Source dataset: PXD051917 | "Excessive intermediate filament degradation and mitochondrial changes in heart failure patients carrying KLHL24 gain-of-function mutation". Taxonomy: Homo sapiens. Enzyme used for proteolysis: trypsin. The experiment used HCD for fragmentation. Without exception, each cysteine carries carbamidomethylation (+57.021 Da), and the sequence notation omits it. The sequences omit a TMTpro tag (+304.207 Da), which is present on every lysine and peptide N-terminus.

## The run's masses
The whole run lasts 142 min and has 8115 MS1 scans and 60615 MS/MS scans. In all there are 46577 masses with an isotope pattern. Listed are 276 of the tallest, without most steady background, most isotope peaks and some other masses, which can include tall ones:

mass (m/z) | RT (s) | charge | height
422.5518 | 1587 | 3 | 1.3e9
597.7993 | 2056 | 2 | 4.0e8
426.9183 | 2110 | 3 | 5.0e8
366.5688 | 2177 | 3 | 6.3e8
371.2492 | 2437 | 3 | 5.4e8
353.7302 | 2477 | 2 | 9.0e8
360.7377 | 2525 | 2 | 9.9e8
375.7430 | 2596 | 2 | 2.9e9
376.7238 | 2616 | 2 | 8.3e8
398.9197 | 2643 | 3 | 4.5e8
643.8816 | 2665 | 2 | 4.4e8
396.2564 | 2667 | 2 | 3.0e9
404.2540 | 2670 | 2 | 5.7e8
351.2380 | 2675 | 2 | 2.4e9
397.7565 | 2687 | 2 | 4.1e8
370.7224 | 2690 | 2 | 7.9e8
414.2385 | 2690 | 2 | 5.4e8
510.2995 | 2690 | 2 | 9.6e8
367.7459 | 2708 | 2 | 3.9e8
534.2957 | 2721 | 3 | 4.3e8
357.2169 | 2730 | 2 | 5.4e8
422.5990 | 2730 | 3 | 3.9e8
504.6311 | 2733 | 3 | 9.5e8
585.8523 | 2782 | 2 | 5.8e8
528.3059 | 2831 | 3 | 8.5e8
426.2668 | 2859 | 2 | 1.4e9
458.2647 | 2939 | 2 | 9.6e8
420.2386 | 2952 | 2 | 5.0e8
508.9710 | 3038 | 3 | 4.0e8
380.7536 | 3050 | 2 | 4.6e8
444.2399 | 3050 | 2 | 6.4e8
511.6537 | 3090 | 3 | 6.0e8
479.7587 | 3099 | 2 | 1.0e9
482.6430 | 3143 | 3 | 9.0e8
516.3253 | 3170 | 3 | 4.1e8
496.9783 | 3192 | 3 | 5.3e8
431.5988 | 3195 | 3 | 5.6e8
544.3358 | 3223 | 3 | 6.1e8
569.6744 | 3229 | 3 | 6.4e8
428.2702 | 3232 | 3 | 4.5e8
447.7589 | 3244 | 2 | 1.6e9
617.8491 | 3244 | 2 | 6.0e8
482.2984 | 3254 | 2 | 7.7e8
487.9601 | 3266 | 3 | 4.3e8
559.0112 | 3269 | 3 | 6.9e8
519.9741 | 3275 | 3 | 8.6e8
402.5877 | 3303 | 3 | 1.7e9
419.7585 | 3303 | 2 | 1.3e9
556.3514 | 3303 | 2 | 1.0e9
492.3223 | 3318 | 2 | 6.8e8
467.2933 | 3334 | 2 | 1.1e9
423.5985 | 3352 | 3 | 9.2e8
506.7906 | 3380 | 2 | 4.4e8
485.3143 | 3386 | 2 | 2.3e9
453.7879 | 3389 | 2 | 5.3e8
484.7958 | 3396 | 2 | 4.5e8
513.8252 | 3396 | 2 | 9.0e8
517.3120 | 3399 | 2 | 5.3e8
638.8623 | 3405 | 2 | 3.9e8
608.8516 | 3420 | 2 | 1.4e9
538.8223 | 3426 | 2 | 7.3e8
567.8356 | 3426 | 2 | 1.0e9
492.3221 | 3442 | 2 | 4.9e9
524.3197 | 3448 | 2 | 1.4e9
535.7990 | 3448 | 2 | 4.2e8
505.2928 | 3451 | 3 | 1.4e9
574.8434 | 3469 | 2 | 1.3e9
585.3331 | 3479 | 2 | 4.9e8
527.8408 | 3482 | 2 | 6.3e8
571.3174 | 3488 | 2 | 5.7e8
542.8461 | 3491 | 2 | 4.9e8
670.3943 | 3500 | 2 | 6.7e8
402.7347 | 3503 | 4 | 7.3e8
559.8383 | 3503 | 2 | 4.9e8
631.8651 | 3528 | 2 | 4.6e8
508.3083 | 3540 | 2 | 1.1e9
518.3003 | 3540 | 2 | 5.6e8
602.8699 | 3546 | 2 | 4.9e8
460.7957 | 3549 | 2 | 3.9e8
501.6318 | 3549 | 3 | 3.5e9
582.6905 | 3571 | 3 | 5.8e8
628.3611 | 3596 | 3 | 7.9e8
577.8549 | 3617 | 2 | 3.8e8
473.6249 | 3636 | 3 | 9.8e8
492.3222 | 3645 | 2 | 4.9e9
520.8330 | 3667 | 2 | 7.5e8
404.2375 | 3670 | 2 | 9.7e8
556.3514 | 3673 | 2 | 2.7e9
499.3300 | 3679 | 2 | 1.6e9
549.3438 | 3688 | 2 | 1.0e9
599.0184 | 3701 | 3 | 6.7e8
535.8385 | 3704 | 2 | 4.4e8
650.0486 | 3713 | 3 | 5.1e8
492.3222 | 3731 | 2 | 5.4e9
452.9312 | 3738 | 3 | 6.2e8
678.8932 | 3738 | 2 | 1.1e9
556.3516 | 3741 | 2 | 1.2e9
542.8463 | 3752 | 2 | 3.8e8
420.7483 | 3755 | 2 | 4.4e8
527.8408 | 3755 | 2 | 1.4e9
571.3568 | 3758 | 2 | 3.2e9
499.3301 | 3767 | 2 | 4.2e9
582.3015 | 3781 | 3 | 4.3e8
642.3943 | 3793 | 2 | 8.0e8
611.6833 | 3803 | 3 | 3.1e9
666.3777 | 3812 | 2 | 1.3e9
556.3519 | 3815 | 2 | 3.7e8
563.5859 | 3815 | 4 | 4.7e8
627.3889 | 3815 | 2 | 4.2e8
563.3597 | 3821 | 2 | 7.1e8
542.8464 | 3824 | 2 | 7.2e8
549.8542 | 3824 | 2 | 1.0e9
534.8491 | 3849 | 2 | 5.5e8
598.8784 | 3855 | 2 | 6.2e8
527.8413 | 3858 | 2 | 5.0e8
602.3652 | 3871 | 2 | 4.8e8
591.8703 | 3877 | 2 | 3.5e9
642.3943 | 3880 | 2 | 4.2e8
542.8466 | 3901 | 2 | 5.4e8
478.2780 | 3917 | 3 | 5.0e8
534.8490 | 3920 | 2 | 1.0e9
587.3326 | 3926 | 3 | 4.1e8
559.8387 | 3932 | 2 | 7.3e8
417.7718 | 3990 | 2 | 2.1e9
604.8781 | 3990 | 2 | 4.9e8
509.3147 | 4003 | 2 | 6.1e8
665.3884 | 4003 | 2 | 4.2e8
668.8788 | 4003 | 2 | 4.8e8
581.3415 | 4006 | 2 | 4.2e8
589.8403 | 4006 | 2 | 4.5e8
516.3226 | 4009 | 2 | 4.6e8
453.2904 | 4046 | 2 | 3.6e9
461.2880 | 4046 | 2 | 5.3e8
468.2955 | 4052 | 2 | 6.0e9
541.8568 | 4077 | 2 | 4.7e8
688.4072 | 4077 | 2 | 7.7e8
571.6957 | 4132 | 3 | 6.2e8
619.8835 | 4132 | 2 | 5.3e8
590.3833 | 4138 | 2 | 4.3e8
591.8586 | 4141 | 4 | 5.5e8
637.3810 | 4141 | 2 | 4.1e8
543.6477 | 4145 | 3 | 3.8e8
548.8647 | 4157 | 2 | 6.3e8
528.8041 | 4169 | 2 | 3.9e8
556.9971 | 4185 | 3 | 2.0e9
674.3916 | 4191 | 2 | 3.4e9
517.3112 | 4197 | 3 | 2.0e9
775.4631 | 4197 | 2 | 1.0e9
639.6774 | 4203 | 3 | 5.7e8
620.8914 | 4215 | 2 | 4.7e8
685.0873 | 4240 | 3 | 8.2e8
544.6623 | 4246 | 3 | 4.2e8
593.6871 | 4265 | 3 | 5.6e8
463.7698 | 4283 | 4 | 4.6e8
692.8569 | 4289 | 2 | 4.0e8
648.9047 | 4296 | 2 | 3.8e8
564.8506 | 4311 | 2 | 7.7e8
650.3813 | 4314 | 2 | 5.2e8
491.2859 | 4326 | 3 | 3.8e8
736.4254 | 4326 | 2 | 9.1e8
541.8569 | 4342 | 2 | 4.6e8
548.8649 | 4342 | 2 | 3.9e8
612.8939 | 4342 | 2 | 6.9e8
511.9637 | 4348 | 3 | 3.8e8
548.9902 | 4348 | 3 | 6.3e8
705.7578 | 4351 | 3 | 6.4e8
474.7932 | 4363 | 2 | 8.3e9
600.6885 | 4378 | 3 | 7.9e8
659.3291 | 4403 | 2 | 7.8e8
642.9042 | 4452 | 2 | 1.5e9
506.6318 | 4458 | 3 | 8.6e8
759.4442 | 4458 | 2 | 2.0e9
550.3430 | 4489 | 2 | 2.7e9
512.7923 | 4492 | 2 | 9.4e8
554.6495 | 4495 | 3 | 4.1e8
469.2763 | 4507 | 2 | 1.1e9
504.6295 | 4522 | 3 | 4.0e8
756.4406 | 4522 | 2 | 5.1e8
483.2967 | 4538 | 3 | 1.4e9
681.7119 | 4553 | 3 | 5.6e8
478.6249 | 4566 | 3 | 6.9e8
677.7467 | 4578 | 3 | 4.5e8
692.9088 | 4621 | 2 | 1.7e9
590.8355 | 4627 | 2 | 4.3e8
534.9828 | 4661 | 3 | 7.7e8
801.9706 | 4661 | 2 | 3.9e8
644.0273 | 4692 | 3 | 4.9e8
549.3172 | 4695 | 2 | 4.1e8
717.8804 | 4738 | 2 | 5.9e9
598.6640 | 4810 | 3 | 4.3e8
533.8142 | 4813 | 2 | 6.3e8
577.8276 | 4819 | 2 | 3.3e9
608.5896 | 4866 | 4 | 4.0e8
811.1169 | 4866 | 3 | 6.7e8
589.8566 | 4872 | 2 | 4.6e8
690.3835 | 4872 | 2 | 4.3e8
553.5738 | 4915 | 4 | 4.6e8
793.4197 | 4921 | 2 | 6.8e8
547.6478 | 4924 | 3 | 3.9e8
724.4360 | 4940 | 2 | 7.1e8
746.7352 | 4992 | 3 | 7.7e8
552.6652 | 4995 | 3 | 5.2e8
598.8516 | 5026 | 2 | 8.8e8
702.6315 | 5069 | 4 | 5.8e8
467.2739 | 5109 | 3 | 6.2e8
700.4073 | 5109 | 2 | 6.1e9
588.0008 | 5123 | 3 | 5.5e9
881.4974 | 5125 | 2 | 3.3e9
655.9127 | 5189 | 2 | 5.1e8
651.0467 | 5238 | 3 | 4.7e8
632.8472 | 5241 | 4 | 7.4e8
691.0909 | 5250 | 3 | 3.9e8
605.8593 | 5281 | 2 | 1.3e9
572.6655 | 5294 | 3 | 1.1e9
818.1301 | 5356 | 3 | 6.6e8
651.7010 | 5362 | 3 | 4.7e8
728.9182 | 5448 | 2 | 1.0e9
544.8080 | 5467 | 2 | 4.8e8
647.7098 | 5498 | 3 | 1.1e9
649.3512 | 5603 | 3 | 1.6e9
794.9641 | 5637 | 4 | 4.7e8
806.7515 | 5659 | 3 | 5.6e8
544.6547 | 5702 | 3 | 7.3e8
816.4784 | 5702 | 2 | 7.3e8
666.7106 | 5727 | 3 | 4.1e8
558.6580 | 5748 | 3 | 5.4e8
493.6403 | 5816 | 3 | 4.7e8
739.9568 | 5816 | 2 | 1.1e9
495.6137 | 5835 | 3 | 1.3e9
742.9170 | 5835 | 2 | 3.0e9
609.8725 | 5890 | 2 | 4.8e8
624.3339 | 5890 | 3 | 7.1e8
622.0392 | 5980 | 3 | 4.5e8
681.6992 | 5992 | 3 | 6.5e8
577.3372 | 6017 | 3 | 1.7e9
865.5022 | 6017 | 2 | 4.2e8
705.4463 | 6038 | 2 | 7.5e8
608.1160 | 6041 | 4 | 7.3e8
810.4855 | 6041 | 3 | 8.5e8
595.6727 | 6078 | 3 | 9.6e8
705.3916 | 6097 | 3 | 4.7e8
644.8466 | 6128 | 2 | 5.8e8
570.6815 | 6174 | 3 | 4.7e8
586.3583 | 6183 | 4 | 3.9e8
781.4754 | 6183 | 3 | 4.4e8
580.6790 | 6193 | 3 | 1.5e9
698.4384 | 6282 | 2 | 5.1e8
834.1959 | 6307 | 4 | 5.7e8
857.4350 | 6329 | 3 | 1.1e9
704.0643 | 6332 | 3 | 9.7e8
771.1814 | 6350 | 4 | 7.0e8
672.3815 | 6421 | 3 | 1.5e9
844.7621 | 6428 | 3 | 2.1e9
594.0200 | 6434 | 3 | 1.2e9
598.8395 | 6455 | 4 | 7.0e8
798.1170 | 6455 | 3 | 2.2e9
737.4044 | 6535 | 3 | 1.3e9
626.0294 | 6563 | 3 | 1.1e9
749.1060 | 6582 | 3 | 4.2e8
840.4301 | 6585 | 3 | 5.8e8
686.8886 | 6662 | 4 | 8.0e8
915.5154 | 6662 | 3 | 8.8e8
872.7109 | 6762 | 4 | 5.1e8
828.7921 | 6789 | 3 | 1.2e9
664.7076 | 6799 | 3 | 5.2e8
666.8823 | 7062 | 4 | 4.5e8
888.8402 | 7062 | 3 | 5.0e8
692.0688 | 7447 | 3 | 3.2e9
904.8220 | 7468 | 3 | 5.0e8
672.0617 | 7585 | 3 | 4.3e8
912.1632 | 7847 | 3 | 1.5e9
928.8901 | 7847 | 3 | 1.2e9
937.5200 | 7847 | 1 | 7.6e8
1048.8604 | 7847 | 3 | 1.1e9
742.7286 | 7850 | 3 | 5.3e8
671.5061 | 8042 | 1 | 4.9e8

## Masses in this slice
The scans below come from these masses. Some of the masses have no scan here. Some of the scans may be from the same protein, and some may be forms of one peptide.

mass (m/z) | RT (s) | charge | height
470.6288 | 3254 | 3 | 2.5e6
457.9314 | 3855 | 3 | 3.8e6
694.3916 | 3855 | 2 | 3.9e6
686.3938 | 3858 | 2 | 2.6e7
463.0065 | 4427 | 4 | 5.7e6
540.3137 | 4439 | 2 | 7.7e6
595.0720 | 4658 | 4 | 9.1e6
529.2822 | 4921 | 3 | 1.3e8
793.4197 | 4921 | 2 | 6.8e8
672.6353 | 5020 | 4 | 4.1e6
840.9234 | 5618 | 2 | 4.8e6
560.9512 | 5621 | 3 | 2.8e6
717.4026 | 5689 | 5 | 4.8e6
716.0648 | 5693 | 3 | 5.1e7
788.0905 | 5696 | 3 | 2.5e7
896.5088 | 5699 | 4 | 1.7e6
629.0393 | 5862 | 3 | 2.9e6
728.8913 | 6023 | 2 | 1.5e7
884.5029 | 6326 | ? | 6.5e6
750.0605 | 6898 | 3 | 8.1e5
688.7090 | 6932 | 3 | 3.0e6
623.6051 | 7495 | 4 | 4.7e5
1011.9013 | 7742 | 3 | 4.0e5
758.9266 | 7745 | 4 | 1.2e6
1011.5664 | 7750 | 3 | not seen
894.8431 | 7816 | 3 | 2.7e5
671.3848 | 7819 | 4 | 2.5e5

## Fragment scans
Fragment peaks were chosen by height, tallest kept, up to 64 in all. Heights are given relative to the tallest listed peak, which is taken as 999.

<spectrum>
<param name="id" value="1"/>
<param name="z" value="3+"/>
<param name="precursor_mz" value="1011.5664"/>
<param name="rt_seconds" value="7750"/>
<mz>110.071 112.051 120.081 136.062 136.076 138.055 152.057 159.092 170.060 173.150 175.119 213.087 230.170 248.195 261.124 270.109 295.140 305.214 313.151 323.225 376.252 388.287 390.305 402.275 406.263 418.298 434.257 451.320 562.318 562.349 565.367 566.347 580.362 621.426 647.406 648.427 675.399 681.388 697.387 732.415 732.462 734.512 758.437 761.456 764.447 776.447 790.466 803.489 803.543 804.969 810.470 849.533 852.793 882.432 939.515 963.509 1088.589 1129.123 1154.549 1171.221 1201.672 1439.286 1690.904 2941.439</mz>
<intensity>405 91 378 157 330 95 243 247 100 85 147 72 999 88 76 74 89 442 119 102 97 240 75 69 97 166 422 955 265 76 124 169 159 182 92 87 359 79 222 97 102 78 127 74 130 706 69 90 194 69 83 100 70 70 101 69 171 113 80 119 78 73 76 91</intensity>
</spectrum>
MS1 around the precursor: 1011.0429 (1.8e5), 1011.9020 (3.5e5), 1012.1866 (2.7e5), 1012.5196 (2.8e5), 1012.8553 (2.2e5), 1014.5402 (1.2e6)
Assigned peaks: 295.140 [PSQ-H2O internal], 305.214 [cleaved tag], 313.151 [PSQ internal], 406.263 [a1], 434.257 [b1], 451.320 [y1], 562.318 [b2], 566.347 [y2], 647.406 [a3], 675.399 [b3], 697.387 [y3], 758.437 [b4-H2O], 776.447 [b4], 810.470 [y4], 939.515 [y5], 1088.589 [b7], 1129.123 [y14^2], 1201.672 [b8]
Suggested sequence: EQLTPSQIMSLEKEIMDK [very high, 99%]
From: Transcription factor A, mitochondrial (TFAM, Q00059)

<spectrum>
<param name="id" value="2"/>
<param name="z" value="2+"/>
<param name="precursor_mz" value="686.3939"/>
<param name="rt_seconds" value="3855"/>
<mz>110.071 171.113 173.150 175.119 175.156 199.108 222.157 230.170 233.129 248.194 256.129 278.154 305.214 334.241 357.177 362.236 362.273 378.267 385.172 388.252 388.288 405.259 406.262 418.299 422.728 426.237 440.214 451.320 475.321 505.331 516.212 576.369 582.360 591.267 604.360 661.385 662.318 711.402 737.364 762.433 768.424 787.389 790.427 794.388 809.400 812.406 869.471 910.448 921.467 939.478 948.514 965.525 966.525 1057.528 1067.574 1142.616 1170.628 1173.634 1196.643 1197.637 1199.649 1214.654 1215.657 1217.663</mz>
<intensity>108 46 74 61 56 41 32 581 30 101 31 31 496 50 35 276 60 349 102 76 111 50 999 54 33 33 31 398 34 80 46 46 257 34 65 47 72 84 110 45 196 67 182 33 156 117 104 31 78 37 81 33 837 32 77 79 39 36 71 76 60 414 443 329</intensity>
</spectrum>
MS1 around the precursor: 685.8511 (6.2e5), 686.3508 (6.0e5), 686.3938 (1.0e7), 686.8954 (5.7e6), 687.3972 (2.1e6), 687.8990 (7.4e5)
Assigned peaks: 171.113 [PT-CO internal], 199.108 [PT internal], 256.129 [PTG internal], 305.214 [cleaved tag], 378.267 [a1], 385.172 [PTGE internal], 406.262 [b1], 426.237 [y5-H2O^2], 451.320 [y1], 475.321 [a2], 516.212 [PTGEM internal], 576.369 [a3], 582.360 [y2], 604.360 [b3], 661.385 [b4], 711.402 [y3], 762.433 [a5], 768.424 [y4], 790.427 [b5], 869.471 [y5], 921.467 [b6], 948.514 [y6-H2O], 966.525 [y6]
Suggested sequence: TPTGEMK [very high, 99%]
From: Myosin light chain 4 (MYL4, P12829)

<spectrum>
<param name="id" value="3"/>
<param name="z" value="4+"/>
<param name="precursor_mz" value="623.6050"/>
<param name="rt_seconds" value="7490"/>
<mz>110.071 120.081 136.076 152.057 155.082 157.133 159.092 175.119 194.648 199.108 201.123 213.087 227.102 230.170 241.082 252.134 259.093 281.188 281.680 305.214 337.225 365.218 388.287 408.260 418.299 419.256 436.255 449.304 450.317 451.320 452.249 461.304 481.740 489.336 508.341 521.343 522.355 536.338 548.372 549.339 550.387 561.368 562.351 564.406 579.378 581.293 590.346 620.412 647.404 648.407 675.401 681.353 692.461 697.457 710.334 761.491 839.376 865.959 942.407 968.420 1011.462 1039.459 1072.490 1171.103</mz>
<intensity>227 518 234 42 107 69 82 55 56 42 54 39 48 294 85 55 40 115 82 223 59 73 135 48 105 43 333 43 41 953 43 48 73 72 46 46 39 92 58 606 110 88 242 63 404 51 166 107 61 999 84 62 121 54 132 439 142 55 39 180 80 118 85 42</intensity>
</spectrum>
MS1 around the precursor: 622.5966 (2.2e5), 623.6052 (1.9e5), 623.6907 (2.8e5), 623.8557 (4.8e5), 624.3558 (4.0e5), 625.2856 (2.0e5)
Assigned peaks: 155.082 [PG internal], 201.123 [LS internal], 241.082 [EE-H2O internal], 252.134 [PPG internal], 259.093 [EE internal], 281.680 [y2-NH3^2], 305.214 [cleaved tag], 365.218 [IPPG internal], 408.260 [a1], 436.255 [b1], 451.320 [y1], 452.249 [PPGLS internal], 521.343 [a2], 549.339 [b2], 561.368 [y2-H2O], 562.351 [y2-NH3], 579.378 [y2], 581.293 [PPGLSE internal], 620.412 [a3], 648.407 [b3], 692.461 [y3], 761.491 [b4], 865.959 [y13^2]
Suggested sequence: MLVIPPGLSEEEEALQK [high, 90%]
From: Negative elongation factor E (NELFE, P18615)

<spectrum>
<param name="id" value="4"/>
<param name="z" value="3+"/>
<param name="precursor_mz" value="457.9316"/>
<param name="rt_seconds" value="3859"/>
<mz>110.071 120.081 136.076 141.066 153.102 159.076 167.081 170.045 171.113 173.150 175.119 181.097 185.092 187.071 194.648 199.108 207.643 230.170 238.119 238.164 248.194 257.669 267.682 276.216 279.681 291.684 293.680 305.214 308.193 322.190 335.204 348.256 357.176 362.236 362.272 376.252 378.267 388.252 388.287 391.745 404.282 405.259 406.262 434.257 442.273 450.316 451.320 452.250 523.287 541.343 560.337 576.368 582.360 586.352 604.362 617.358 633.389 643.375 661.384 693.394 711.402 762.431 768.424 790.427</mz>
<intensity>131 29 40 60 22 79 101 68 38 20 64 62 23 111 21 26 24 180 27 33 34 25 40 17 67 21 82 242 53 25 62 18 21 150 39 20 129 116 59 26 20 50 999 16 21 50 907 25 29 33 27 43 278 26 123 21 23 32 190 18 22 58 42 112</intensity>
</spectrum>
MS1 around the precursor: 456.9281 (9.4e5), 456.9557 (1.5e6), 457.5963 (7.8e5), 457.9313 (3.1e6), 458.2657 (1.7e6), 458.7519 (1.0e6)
The same neutral mass as scan 2, in a different charge state and at about the same time. Shared peaks include that scan's b1, b3, b4, b5, y1, y2, y3 and y4.
Assigned peaks: 141.066 [TG-H2O internal], 159.076 [TG internal], 171.113 [PT-CO internal], 181.097 [PT-H2O internal], 187.071 [GE internal], 199.108 [PT internal], 291.684 [y2^2], 305.214 [cleaved tag], 378.267 [a1], 406.262 [b1], 451.320 [y1], 576.368 [a3], 582.360 [y2], 586.352 [b3-H2O], 604.362 [b3], 633.389 [a4], 643.375 [b4-H2O], 661.384 [b4], 693.394 [y3-H2O], 711.402 [y3], 762.431 [a5], 768.424 [y4], 790.427 [b5]
Suggested sequence: TPTGEMK [very high, 99%]
From: Myosin light chain 4 (MYL4, P12829)

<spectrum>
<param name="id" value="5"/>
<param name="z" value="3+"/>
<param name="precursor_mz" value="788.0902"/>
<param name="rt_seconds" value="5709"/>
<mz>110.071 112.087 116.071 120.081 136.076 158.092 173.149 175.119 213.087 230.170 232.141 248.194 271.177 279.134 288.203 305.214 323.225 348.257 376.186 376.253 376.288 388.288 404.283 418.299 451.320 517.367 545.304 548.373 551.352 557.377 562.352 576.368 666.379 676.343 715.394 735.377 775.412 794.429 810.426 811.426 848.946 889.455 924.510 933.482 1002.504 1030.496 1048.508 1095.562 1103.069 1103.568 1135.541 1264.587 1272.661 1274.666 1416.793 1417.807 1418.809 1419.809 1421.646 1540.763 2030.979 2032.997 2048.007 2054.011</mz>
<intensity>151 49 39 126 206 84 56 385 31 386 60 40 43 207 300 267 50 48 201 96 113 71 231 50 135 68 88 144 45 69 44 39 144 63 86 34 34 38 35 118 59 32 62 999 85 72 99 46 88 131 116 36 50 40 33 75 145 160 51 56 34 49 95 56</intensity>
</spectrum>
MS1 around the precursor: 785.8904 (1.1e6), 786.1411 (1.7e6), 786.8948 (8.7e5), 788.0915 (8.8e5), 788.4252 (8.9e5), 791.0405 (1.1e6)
Assigned peaks: 112.087 [immonium R-NH3], 120.081 [immonium F], 158.092 [y1-NH3], 175.119 [y1], 271.177 [y2-NH3], 288.203 [y2], 305.214 [cleaved tag], 376.288 [a1], 404.283 [b1], 545.304 [y5], 551.352 [b2], 562.352 [KE internal], 666.379 [b3], 676.343 [y6], 715.394 [b7^2], 775.412 [y7], 794.429 [b9^2], 848.946 [y13^2], 933.482 [y9], 1030.496 [y10-H2O], 1048.508 [y10], 1135.541 [y11], 1264.587 [y12]
Suggested sequence: VFDKESN[Deamidated]GTVMGAELR [very high, 99%]
From: Myosin light chain 4 (MYL4, P12829)

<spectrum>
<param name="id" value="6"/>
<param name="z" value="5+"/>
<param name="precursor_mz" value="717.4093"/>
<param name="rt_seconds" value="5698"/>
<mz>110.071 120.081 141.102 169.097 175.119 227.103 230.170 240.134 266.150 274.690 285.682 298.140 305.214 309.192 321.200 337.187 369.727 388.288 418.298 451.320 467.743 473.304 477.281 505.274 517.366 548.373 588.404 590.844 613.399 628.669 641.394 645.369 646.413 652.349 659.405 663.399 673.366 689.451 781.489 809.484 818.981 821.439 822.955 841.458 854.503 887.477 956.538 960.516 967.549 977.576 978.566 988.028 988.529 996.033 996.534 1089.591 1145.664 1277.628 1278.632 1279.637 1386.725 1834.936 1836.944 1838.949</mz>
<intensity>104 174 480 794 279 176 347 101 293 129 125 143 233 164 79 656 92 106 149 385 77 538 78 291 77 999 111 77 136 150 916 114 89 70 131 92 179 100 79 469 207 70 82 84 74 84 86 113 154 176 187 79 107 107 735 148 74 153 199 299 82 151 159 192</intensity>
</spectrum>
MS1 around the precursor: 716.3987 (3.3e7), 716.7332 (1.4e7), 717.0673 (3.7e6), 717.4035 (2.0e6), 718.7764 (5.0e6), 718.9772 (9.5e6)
Assigned peaks: 120.081 [immonium F], 240.134 [APA internal], 266.150 [PAP internal], 274.690 [y2^2], 298.140 [APE internal], 305.214 [cleaved tag], 337.187 [APAP internal], 451.320 [y1], 473.304 [b2], 505.274 [PAPAPA internal], 548.373 [y2], 613.399 [a4], 641.394 [b4], 645.369 [y12^3], 659.405 [PKE internal], 663.399 [y3], 781.489 [a6], 809.484 [b6], 818.981 [y9^2], 854.503 [y10^2], 956.538 [PEAPKE internal], 967.549 [y12^2], 977.576 [b8], 978.566 [y6], 1089.591 [y7-H2O], 1145.664 [b10]
Suggested sequence: PAPAPAPAPAPAPAPAPEAPKEPAFDPK [high, 90%]
From: Myosin light chain 4 (MYL4, P12829)

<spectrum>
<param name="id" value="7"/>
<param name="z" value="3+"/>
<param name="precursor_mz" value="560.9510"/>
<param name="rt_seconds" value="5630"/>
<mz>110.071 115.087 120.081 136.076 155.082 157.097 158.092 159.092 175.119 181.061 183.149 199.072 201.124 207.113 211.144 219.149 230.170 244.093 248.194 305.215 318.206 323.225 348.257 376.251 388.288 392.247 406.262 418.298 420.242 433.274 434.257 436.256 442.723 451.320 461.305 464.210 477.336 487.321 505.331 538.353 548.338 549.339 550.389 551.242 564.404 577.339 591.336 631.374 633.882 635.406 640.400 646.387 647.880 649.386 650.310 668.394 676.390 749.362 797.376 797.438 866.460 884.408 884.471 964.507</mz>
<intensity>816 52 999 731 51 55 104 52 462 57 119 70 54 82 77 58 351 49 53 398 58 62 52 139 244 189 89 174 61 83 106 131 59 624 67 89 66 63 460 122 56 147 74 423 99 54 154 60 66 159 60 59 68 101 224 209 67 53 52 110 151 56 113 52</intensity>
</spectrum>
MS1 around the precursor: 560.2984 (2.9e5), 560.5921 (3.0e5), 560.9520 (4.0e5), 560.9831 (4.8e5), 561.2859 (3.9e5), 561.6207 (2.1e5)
Assigned peaks: 120.081 [immonium F], 136.076 [immonium Y], 158.092 [y1-NH3], 175.119 [y1], 305.215 [cleaved tag], 392.247 [b1], 464.210 [y4], 477.336 [a2], 487.321 [b2-H2O], 505.331 [b2], 551.242 [y5], 640.400 [a3], 650.310 [y6], 668.394 [b3], 797.376 [y7], 797.438 [b4], 866.460 [b5-H2O], 884.408 [y8], 884.471 [b5]
Suggested sequence: SLYESFVSSSDR [very high, 99%]
From: Negative elongation factor E (NELFE, P18615)

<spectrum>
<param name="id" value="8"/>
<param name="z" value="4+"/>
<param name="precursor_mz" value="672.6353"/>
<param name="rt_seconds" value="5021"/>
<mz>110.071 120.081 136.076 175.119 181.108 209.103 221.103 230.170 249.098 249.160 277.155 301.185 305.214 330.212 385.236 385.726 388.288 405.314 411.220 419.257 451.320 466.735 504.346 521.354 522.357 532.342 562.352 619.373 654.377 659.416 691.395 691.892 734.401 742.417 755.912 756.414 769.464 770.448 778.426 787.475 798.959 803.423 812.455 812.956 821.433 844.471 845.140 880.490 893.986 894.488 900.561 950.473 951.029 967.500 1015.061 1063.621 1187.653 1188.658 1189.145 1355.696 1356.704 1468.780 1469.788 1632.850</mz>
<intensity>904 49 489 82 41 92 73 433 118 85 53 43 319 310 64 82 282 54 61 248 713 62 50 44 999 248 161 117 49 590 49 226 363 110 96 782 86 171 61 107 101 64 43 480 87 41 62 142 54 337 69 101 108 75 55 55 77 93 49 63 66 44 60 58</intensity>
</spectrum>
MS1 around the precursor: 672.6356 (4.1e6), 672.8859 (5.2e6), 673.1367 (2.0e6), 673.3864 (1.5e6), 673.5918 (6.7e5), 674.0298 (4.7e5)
Assigned peaks: 110.071 [immonium H], 136.076 [immonium Y], 181.108 [HA-CO internal], 209.103 [HA internal], 249.160 [LY-CO internal], 277.155 [LY internal], 305.214 [cleaved tag], 330.212 [y3^2], 385.726 [y4-NH3^2], 419.257 [b1], 451.320 [y1], 504.346 [a2], 522.357 [y2], 532.342 [b2], 562.352 [EK internal], 619.373 [b3], 659.416 [y3], 691.395 [EKE internal], 691.892 [b7^2], 734.401 [b4], 756.414 [b8^2], 769.464 [y4-H2O], 770.448 [y4-NH3], 778.426 [SEKE internal], 787.475 [y4], 803.423 [b5-H2O], 812.956 [b9^2], 821.433 [b5], 894.488 [b10^2], 900.561 [y5], 950.473 [b6], 951.029 [b11^2], 1015.061 [b12^2], 1063.621 [y6]
Suggested sequence: NLSDSEKELYIQHAK [very high, 99%]
From: Transcription factor A, mitochondrial (TFAM, Q00059)

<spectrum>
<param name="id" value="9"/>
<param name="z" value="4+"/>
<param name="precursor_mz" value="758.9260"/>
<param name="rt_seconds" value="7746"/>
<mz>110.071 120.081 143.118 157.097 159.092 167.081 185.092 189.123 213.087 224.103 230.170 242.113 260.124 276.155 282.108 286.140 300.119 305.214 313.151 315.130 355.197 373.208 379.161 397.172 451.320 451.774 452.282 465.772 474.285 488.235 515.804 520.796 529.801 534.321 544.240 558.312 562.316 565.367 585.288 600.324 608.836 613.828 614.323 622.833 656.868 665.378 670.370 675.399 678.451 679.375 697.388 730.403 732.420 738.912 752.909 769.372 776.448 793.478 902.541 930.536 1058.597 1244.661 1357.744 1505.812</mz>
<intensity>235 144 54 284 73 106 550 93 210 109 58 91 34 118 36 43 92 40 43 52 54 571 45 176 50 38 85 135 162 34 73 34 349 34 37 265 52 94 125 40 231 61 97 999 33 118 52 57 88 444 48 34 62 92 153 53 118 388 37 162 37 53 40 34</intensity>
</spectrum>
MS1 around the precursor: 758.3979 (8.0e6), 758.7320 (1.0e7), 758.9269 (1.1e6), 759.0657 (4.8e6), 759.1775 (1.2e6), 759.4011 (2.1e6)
Same neutral mass as scan 1, at another charge and at about the same time. The peaks in common include scan 1's b2, b3, b4, y1 and y3.
Assigned peaks: 305.214 [cleaved tag], 451.320 [y1], 534.321 [a2], 562.316 [b2], 675.399 [b3], 679.375 [y3-H2O], 697.388 [y3], 776.448 [b4]
Suggested sequence: EQLTPSQIMSLEKEIMDK [high, 90%]
From: Transcription factor A, mitochondrial (TFAM, Q00059)

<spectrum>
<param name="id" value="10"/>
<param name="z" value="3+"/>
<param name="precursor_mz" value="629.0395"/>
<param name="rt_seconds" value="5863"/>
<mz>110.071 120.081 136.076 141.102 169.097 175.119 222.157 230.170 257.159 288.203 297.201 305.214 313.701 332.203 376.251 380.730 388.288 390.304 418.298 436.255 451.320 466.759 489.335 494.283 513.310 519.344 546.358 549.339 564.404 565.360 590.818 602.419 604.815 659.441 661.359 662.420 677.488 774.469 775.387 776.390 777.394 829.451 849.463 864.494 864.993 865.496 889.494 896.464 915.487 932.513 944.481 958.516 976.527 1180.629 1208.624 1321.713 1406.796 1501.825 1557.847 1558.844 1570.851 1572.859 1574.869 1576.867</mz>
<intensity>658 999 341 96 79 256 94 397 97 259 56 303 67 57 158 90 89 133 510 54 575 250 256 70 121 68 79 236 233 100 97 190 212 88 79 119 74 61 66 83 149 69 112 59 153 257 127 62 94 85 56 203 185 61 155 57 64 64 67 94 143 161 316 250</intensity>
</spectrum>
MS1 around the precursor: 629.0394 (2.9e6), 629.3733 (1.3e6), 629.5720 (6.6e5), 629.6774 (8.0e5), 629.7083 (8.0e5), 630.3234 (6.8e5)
Assigned peaks: 120.081 [immonium F], 305.214 [cleaved tag], 390.304 [a1], 418.298 [b1], 451.320 [y1], 466.759 [b5^2], 546.358 [b2], 564.404 [y2], 604.815 [b7^2], 661.359 [b8^2], 677.488 [y3], 915.487 [b5-NH3], 932.513 [b5], 1180.629 [a7], 1208.624 [b7], 1321.713 [b8]
Suggested sequence: LQRDDFEILK [very high, 99%]
From: Myotonin-protein kinase (DMPK, Q09013) (or a close relative)

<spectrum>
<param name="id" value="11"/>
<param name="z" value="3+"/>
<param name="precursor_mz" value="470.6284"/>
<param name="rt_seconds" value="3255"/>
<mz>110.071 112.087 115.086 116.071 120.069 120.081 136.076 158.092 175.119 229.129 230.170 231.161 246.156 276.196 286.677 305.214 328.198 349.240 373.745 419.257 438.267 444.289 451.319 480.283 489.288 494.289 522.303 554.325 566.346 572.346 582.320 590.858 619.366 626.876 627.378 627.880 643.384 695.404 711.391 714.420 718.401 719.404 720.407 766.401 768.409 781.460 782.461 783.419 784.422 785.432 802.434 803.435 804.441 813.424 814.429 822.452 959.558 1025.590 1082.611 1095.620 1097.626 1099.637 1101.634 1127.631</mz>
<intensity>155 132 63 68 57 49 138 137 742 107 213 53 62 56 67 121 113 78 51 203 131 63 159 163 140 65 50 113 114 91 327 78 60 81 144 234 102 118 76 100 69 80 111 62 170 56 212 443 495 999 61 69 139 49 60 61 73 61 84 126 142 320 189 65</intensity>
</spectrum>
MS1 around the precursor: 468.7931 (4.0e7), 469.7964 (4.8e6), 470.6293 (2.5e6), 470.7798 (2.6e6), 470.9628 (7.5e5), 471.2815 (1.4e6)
Assigned peaks: 112.087 [immonium R-NH3], 231.161 [b1^2], 286.677 [b2-NH3^2], 305.214 [cleaved tag], 451.319 [y1], 480.283 [b6^2], 566.346 [y2], 572.346 [b2-NH3], 643.384 [b3-NH3], 714.420 [b4-NH3], 959.558 [b6]
Suggested sequence: RQAAIDK [high, 90%]
From: Selenocysteine-specific elongation factor (EEFSEC, P57772)

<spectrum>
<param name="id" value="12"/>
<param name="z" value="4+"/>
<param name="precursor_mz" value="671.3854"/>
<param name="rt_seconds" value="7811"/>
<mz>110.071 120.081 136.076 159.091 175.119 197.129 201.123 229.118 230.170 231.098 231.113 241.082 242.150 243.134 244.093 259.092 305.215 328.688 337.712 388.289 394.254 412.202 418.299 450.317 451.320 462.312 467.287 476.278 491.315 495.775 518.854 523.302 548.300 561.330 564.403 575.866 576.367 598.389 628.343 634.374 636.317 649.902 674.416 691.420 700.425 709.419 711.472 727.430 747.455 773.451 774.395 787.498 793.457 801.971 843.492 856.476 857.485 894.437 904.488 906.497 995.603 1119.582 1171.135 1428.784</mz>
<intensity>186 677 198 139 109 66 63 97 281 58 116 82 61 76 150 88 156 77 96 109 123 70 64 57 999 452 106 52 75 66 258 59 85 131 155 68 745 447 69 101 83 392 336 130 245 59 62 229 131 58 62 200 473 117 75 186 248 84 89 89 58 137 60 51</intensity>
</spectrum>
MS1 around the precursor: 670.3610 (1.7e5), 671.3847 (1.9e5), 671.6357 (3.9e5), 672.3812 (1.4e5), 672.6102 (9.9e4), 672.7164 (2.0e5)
Assigned peaks: 120.081 [immonium F], 201.123 [ID-CO internal], 229.118 [ID internal], 231.098 [EE-CO internal], 241.082 [EE-H2O internal], 242.150 [QI internal], 243.134 [IE internal], 244.093 [DQ internal], 259.092 [EE internal], 305.215 [cleaved tag], 451.320 [y1], 462.312 [b3^2], 476.278 [y5-H2O^2], 491.315 [b2], 518.854 [b4^2], 576.367 [b5^2], 598.389 [y2], 649.902 [b6^2], 691.420 [b7-H2O^2], 700.425 [b7^2], 709.419 [y3-H2O], 727.430 [y3], 793.457 [b9^2], 856.476 [y4], 857.485 [b10^2]
Suggested sequence: SVKIDFTADQIEEFK [very high, 99%]
From: Myosin light chain 4 (MYL4, P12829)
Looks chimeric with: IESLNEEIAFLK (3+, m/z 672.06): 564.403 [y2], 634.374 [b3], 711.472 [y3], 747.455 [b4], 1119.582 [b7]

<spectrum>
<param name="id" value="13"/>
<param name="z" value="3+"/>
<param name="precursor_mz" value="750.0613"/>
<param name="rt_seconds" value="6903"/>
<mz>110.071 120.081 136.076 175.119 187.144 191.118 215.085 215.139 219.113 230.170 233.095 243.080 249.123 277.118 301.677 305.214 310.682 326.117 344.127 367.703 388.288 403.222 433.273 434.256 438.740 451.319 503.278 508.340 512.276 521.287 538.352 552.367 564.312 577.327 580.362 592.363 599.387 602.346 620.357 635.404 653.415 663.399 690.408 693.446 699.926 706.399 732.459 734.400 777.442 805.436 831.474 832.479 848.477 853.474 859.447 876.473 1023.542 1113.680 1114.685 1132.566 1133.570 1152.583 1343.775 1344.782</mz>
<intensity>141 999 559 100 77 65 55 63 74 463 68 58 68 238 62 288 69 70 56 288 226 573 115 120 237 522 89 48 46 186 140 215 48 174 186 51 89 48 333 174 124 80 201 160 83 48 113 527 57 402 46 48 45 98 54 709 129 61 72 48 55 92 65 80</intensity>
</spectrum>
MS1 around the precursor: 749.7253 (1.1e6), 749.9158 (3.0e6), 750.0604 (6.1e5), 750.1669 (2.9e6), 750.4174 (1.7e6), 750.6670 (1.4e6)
Assigned peaks: 136.076 [immonium Y], 175.119 [y1], 305.214 [cleaved tag], 577.327 [b3], 599.387 [y5], 690.408 [b4], 831.474 [y7], 832.479 [y7 M+1], 853.474 [b5], 1132.566 [y10], 1133.570 [y10 M+1]
Suggested sequence: GNTLYVYGEDMTPTLLR as its M+1 isotope [moderate, 70%]
From: Negative elongation factor E (NELFE, P18615), if the peptide is right

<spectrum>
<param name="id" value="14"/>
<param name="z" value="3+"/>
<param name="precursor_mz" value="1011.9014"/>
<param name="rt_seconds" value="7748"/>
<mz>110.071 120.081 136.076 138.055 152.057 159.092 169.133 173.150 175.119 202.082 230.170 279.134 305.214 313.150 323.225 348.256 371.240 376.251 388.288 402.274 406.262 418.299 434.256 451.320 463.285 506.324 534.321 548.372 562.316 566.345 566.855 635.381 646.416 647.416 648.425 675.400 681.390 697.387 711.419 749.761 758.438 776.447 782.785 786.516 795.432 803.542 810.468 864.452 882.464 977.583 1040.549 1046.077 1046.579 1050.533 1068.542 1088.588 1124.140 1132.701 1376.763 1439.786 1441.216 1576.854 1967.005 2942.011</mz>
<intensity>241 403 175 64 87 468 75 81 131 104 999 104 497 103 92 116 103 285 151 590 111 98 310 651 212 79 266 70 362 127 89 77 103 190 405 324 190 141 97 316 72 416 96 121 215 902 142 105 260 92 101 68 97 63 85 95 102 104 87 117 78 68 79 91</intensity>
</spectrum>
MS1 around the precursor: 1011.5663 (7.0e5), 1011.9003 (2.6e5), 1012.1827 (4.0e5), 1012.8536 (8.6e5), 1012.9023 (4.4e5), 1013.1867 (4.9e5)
Assigned peaks: 305.214 [cleaved tag], 313.150 [PSQ internal], 406.262 [a1], 434.256 [b1], 451.320 [y1], 534.321 [a2], 562.316 [b2], 566.345 [y2], 675.400 [b3], 697.387 [y3], 758.438 [b4-H2O], 776.447 [b4], 810.468 [y4], 1088.588 [b7]
Suggested sequence: EQLTPSQIMSLEKEIMDK as its M+1 isotope [very high, 99%]
From: Transcription factor A, mitochondrial (TFAM, Q00059)

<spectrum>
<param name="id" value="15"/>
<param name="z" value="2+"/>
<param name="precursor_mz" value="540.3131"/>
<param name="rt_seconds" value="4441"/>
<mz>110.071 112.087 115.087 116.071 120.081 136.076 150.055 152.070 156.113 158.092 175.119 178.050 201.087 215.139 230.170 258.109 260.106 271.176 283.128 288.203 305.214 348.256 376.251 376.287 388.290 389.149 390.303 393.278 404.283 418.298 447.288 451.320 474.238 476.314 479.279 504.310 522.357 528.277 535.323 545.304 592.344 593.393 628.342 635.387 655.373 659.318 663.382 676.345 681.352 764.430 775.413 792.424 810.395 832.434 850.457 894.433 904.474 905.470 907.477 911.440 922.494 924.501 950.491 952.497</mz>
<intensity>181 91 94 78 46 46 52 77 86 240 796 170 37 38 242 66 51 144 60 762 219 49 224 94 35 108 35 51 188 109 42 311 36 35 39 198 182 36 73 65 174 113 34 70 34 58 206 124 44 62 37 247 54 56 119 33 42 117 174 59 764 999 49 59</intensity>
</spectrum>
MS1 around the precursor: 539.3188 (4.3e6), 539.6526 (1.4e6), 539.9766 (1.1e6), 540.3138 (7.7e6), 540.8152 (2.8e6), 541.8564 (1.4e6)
Relative to scan 5, the neutral mass is about 1282.64 Da lighter. Recurring here: that scan's b1, y1, y2, y5 and y6.
Assigned peaks: 112.087 [immonium R-NH3], 158.092 [y1-NH3], 175.119 [y1], 258.109 [GAE internal], 260.106 [MGA internal], 271.176 [y2-NH3], 288.203 [y2], 305.214 [cleaved tag], 376.287 [a1], 389.149 [MGAE internal], 404.283 [b1], 528.277 [y5-NH3], 535.323 [b2], 545.304 [y5], 592.344 [b3], 635.387 [a4], 659.318 [y6-NH3], 663.382 [b4], 676.345 [y6], 764.430 [a5], 792.424 [b5]
Suggested sequence: VMGAELR [moderate, 70%] / VMGAEIR [very low, 25%]
From: Myosin light chain 4 (MYL4, P12829) (or a close relative)

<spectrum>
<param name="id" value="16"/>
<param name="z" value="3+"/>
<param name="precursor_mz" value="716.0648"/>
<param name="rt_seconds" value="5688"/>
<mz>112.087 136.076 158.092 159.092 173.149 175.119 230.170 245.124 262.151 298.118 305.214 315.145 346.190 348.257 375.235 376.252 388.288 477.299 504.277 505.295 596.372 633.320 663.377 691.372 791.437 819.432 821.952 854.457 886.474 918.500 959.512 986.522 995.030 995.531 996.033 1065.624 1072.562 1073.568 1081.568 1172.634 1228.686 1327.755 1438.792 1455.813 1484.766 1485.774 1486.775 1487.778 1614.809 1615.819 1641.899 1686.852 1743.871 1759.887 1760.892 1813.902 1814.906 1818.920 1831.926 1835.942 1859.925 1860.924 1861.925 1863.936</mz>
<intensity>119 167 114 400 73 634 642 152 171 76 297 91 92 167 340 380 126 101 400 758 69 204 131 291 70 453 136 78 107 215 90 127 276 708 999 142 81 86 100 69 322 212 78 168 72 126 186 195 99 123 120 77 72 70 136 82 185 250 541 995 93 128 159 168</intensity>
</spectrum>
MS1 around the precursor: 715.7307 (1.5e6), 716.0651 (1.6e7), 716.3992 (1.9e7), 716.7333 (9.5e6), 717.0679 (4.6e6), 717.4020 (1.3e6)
Assigned peaks: 112.087 [immonium R-NH3], 136.076 [immonium Y], 158.092 [y1-NH3], 159.092 [immonium W], 175.119 [y1], 245.124 [y2-NH3], 262.151 [y2], 305.214 [cleaved tag], 315.145 [WQ internal], 348.257 [a1], 375.235 [y3], 376.252 [b1], 477.299 [a2], 504.277 [y4], 505.295 [b2], 596.372 [YK internal], 633.320 [y5], 663.377 [a3], 691.372 [b3], 791.437 [a4], 819.432 [b4], 821.952 [b8^2], 854.457 [YKEE internal], 886.474 [b9^2], 918.500 [b5], 1065.624 [y6], 1081.568 [b6], 1228.686 [y7], 1327.755 [y8], 1438.792 [y9-NH3], 1455.813 [y9], 1641.899 [y10]
Suggested sequence: AEWQVYKEEISR [very high, 99%]
From: Transcription factor A, mitochondrial (TFAM, Q00059)

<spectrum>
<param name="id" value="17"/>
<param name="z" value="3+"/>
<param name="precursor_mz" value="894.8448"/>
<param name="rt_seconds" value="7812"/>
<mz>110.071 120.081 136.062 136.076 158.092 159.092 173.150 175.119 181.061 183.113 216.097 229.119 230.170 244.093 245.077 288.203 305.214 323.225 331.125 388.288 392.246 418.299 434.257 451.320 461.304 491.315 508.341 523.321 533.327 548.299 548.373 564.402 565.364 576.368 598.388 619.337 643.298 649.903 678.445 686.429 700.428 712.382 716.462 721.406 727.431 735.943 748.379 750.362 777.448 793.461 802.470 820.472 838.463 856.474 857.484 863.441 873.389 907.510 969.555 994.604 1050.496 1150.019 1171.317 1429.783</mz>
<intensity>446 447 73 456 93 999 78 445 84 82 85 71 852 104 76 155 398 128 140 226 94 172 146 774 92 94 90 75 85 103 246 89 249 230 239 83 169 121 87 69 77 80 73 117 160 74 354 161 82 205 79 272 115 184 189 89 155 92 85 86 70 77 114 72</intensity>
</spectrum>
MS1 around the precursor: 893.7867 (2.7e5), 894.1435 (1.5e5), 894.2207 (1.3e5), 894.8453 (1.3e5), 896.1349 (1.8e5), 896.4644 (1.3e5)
Same neutral mass as scan 12, in a different charge state and at about the same time. The peaks in common include that scan's b6^2, b7^2, b9^2, b10^2, y1, y2, y3 and y4.
Assigned peaks: 120.081 [immonium F], 305.214 [cleaved tag], 392.246 [b1], 451.320 [y1], 491.315 [b2], 576.368 [b5^2], 598.388 [y2], 649.903 [b6^2], 700.428 [b7^2], 727.431 [y3], 735.943 [b8^2], 793.461 [b9^2], 838.463 [y4-H2O], 856.474 [y4], 857.484 [b10^2], 969.555 [y5]
Suggested sequence: SVKIDFTADQIEEFK [very high, 99%]
From: Myosin light chain 4 (MYL4, P12829)

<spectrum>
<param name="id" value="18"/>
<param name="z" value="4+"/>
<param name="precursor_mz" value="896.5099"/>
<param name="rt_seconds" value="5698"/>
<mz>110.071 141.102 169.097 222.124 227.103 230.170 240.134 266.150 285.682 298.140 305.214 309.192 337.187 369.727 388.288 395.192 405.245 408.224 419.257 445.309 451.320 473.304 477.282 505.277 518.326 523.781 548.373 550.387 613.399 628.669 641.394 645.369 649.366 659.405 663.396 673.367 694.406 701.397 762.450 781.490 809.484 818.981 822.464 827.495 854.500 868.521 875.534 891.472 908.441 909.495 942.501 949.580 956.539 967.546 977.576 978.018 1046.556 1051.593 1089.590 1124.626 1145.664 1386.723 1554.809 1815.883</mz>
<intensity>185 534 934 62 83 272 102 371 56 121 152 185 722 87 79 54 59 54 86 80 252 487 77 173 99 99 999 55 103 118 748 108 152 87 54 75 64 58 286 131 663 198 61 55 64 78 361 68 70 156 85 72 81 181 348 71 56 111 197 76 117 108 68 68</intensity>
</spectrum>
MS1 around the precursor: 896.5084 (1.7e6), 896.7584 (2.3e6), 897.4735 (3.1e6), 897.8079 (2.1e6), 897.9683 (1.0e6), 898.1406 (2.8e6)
The same neutral mass as scan 6, in a different charge state and at about the same time. Shared peaks include that scan's b10, y1, y2, y3, y9^2, y10^2, y12^2 and y12^3.
Assigned peaks: 240.134 [APA internal], 266.150 [PAP internal], 298.140 [APE internal], 305.214 [cleaved tag], 337.187 [APAP internal], 395.192 [PAPE internal], 445.309 [a2], 451.320 [y1], 473.304 [b2], 505.277 [PAPAPA internal], 548.373 [y2], 613.399 [a4], 641.394 [b4], 645.369 [y12^3], 659.405 [PKE internal], 663.396 [y3], 701.397 [y14^3], 781.490 [a6], 809.484 [b6], 818.981 [y9^2], 827.495 [PEAPK internal], 854.500 [y10^2], 949.580 [a8], 956.539 [PEAPKE internal], 967.546 [y12^2], 977.576 [b8], 1051.593 [y14^2], 1089.590 [y7-H2O], 1145.664 [b10]
Suggested sequence: PAPAPAPAPAPAPAPAPEAPKEPAFDPK [high, 90%]
From: Myosin light chain 4 (MYL4, P12829)

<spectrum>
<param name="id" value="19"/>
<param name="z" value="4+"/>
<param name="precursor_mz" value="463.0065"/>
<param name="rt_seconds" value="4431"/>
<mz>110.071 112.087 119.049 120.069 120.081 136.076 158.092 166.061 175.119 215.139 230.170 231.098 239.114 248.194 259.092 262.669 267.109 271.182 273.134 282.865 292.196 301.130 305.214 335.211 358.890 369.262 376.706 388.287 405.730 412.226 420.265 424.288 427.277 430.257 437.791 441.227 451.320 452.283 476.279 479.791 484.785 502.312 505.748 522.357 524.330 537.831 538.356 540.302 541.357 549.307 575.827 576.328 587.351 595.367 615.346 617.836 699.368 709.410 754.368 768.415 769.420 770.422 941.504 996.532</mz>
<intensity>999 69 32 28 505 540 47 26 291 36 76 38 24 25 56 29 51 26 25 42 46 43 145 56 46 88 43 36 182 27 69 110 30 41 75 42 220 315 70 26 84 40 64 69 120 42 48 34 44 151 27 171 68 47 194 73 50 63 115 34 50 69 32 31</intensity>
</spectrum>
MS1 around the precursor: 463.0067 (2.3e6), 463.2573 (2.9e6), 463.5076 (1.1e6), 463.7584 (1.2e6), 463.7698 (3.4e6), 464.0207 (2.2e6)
Assigned peaks: 110.071 [immonium H], 112.087 [immonium R-NH3], 120.081 [immonium F], 136.076 [immonium Y], 158.092 [y1-NH3], 175.119 [y1], 231.098 [EE-CO internal], 239.114 [HE-CO internal], 259.092 [EE internal], 262.669 [y4-NH3^2], 267.109 [HE internal], 271.182 [y4^2], 273.134 [YH-CO internal], 301.130 [YH internal], 305.214 [cleaved tag], 376.706 [b3^2], 412.226 [y10^3], 420.265 [y7^2], 424.288 [a1], 427.277 [y3-NH3], 441.227 [b4^2], 452.283 [b1], 484.785 [y8^2], 505.748 [b5^2], 524.330 [y4-NH3], 540.302 [y9-H2O^2], 541.357 [y4], 549.307 [y9^2], 587.351 [a2], 595.367 [y5-NH3], 615.346 [b2], 617.836 [y10^2], 699.368 [y11^2], 709.410 [y6-NH3]
Suggested sequence: FYHEELNAPIRR [very high, 99%]
From: Splicing factor C9orf78 (C9orf78, Q9NZ63)

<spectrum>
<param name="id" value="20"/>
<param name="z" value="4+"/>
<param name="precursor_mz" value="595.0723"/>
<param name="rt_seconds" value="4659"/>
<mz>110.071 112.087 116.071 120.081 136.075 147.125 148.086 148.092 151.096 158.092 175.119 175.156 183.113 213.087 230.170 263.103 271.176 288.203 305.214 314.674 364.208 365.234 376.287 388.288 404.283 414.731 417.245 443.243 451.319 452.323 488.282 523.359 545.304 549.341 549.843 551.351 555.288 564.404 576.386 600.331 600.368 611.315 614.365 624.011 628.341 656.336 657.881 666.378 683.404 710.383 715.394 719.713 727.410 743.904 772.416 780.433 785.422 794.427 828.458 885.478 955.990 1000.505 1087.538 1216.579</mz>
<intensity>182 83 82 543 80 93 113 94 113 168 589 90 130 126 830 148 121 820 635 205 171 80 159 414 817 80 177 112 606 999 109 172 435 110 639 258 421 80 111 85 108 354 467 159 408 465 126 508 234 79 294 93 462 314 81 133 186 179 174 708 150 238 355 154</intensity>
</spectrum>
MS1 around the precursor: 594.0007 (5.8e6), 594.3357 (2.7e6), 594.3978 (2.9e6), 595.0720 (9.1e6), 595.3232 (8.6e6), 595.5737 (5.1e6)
Against scan 5, this peptide measures about 15.01 Da heavier. Recurring here: that scan's b1, b2, b3, y1, y2 and y5.
Assigned peaks: 112.087 [immonium R-NH3], 120.081 [immonium F], 158.092 [y1-NH3], 175.119 [y1], 271.176 [y2-NH3], 288.203 [y2], 305.214 [cleaved tag], 376.287 [a1], 404.283 [b1], 417.245 [y3], 488.282 [y4], 523.359 [a2], 545.304 [y5], 549.843 [b4^2], 551.351 [b2], 614.365 [b5^2], 628.341 [y6-CH4SO], 657.881 [b6^2], 666.378 [b3], 727.410 [y7-CH4SO], 785.422 [b9-NH3^2], 828.458 [y8-CH4SO], 885.478 [y9-CH4SO]
Suggested sequence: VFDKESNGTVM[Oxidation]GAELR [very high, 99%]
From: Myosin light chain 4 (MYL4, P12829)

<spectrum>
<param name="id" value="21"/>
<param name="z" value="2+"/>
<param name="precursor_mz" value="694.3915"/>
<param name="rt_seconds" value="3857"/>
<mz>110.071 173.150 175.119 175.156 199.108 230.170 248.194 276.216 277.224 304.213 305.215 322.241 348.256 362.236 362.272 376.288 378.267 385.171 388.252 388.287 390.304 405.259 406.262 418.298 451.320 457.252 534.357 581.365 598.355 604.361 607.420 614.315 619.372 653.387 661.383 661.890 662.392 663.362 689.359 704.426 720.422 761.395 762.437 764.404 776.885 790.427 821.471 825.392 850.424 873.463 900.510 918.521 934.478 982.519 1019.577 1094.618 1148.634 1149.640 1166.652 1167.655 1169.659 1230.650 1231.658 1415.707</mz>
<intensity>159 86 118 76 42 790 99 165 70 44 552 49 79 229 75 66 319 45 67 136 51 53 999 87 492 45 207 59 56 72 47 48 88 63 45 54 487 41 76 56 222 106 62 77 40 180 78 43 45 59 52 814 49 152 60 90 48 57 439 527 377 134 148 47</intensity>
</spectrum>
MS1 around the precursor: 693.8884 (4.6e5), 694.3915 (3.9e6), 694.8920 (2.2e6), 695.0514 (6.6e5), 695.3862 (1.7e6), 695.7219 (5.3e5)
Against scan 2, this peptide measures about 16.00 Da heavier. Shared peaks include scan 2's b1, b3, b4, b5 and y1. Moved by the same mass: scan 2's y2 to 598.355, y6 to 982.519.
Assigned peaks: 305.215 [cleaved tag], 378.267 [a1], 385.171 [PTGE internal], 406.262 [b1], 451.320 [y1], 534.357 [y2-CH4SO], 598.355 [y2], 604.361 [b3], 661.383 [b4], 662.392 [precursor-CH4SO^2], 720.422 [y4-CH4SO], 762.437 [a5], 790.427 [b5], 821.471 [y5-CH4SO], 873.463 [b6-CH4SO], 918.521 [y6-CH4SO], 982.519 [y6]
Suggested sequence: TPTGEM[Oxidation]K [very high, 98%]
From: Myosin light chain 4 (MYL4, P12829)

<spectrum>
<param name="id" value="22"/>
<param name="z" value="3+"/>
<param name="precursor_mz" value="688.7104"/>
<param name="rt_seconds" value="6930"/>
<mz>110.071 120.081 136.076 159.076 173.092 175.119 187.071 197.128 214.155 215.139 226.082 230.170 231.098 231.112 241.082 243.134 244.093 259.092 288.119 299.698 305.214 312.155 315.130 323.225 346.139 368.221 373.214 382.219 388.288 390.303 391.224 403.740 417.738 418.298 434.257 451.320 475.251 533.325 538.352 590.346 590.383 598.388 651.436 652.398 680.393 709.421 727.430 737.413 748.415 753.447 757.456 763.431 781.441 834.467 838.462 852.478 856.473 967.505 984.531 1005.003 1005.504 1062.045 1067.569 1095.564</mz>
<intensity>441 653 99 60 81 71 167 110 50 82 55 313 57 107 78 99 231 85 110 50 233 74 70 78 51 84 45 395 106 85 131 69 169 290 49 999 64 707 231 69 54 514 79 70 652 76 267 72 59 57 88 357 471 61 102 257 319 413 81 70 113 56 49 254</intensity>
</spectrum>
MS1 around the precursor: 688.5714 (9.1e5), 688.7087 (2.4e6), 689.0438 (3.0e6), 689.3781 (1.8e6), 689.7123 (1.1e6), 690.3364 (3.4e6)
Compared with scan 12, this peptide measures about 618.40 Da lighter. The peaks in common include that scan's y1, y2, y3 and y4.
Assigned peaks: 120.081 [immonium F], 159.076 [AD-CO internal], 173.092 [TA internal], 187.071 [AD internal], 215.139 [IE-CO internal], 231.098 [EE-CO internal], 241.082 [EE-H2O internal], 243.134 [IE internal], 244.093 [DQ internal], 259.092 [EE internal], 288.119 [TAD internal], 299.698 [y2^2], 305.214 [cleaved tag], 315.130 [ADQ internal], 390.303 [a1], 418.298 [b1], 451.320 [y1], 533.325 [b2], 598.388 [y2], 652.398 [a3], 680.393 [b3], 709.421 [y3-H2O], 727.430 [y3], 753.447 [a4], 763.431 [b4-H2O], 781.441 [b4], 834.467 [b5-H2O], 838.462 [y4-H2O], 852.478 [b5], 856.473 [y4], 967.505 [b6], 1067.569 [a7], 1095.564 [b7]
Suggested sequence: IDFTADQIEEFK [very high, 99%]
From: Myosin light chain 4 (MYL4, P12829)

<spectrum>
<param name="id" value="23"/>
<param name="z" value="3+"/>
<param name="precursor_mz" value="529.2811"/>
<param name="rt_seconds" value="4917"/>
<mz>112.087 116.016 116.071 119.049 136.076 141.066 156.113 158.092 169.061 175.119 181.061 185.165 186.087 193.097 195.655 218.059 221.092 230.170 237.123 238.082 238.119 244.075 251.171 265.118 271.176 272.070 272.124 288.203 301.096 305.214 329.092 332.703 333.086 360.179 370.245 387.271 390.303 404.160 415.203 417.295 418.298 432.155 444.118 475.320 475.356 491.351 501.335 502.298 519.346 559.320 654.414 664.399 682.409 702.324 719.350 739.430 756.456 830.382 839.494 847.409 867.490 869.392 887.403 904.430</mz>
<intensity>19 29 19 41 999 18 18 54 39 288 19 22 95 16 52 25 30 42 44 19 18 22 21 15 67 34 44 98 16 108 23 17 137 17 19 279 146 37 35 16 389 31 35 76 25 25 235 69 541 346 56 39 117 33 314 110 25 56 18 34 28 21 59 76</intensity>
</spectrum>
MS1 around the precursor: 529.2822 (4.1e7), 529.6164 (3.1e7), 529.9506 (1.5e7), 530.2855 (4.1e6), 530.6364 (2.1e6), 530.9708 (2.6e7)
Assigned peaks: 112.087 [immonium R-NH3], 136.076 [immonium Y], 158.092 [y1-NH3], 175.119 [y1], 186.087 [GQ internal], 193.097 [YG-CO internal], 218.059 [CG internal], 221.092 [YG internal], 237.123 [TY-CO internal], 265.118 [TY internal], 271.176 [y2-NH3], 272.124 [GDV internal], 288.203 [y2], 305.214 [cleaved tag], 333.086 [CGD internal], 360.179 [y6^2], 370.245 [y3-NH3], 387.271 [y3], 390.303 [a1], 415.203 [y7-H2O^2], 418.298 [b1], 432.155 [CGDV internal], 491.351 [a2], 501.335 [b2-H2O], 502.298 [y4], 519.346 [b2], 559.320 [y5], 654.414 [a3], 664.399 [b3-H2O], 682.409 [b3], 702.324 [y6-NH3], 719.350 [y6], 739.430 [b4], 830.382 [y7-NH3], 839.494 [a5], 847.409 [y7], 867.490 [b5], 887.403 [y8-NH3], 904.430 [y8]
Suggested sequence: ITYGQCGDVLR [very high, 99%]
From: Myosin light chain 4 (MYL4, P12829) (or a close relative)

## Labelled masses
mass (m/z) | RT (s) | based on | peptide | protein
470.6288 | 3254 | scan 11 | RQAAIDK | EEFSEC
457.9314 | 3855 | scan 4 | TPTGEMK | MYL4
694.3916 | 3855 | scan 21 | TPTGEM[Oxidation]K | MYL4
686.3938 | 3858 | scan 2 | TPTGEMK | MYL4
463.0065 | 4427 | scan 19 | FYHEELNAPIRR | C9orf78
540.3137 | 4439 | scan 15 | VMGAELR (I or L uncertain) | MYL4 (or a close relative)
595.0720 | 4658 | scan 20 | VFDKESNGTVM[Oxidation]GAELR | MYL4
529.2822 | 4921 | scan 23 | ITYGQCGDVLR | MYL4 (or a close relative)
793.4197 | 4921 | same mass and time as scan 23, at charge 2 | ITYGQCGDVLR | MYL4 (or a close relative)
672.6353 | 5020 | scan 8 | NLSDSEKELYIQHAK | TFAM
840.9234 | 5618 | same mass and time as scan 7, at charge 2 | SLYESFVSSSDR | NELFE
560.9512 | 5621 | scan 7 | SLYESFVSSSDR | NELFE
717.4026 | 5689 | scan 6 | PAPAPAPAPAPAPAPAPEAPKEPAFDPK | MYL4
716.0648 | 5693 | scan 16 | AEWQVYKEEISR | TFAM
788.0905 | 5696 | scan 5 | VFDKESN[Deamidated]GTVMGAELR | MYL4
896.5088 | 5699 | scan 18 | PAPAPAPAPAPAPAPAPEAPKEPAFDPK | MYL4
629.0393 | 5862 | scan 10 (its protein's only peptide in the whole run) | LQRDDFEILK | DMPK (or a close relative) (rests on one peptide)
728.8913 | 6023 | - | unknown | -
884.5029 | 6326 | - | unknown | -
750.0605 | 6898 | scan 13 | GNTLYVYGEDMTPTLLR as its M+1 isotope (uncertain) | NELFE, if the peptide is right
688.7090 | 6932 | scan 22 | IDFTADQIEEFK | MYL4
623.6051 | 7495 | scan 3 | MLVIPPGLSEEEEALQK | NELFE
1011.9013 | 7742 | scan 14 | EQLTPSQIMSLEKEIMDK as its M+1 isotope | TFAM
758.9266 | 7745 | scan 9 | EQLTPSQIMSLEKEIMDK | TFAM
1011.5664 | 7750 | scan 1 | EQLTPSQIMSLEKEIMDK | TFAM
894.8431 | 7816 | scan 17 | SVKIDFTADQIEEFK | MYL4
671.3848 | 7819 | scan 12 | SVKIDFTADQIEEFK | MYL4

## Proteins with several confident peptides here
- Scans 1, 8, 9, 14 and 16: 3 peptides of Transcription factor A, mitochondrial (TFAM, Q00059). These scans cover residues 105-116, 119-136 and 191-205 of its 246 residues.
- Scans 2, 4, 5, 6, 12, 15, 17, 18, 20, 21, 22 and 23: 7 peptides of Myosin light chain 4 (MYL4, P12829). These scans cover residues 15-57, 66-83 and 141-156 of its 197 residues. 2 of the peptides could also come from a close relative.
- Scans 3 and 7: 2 peptides of Negative elongation factor E (NELFE, P18615). These scans cover residues 1-17 and 131-142 of its 380 residues. Scan 13 may belong here too.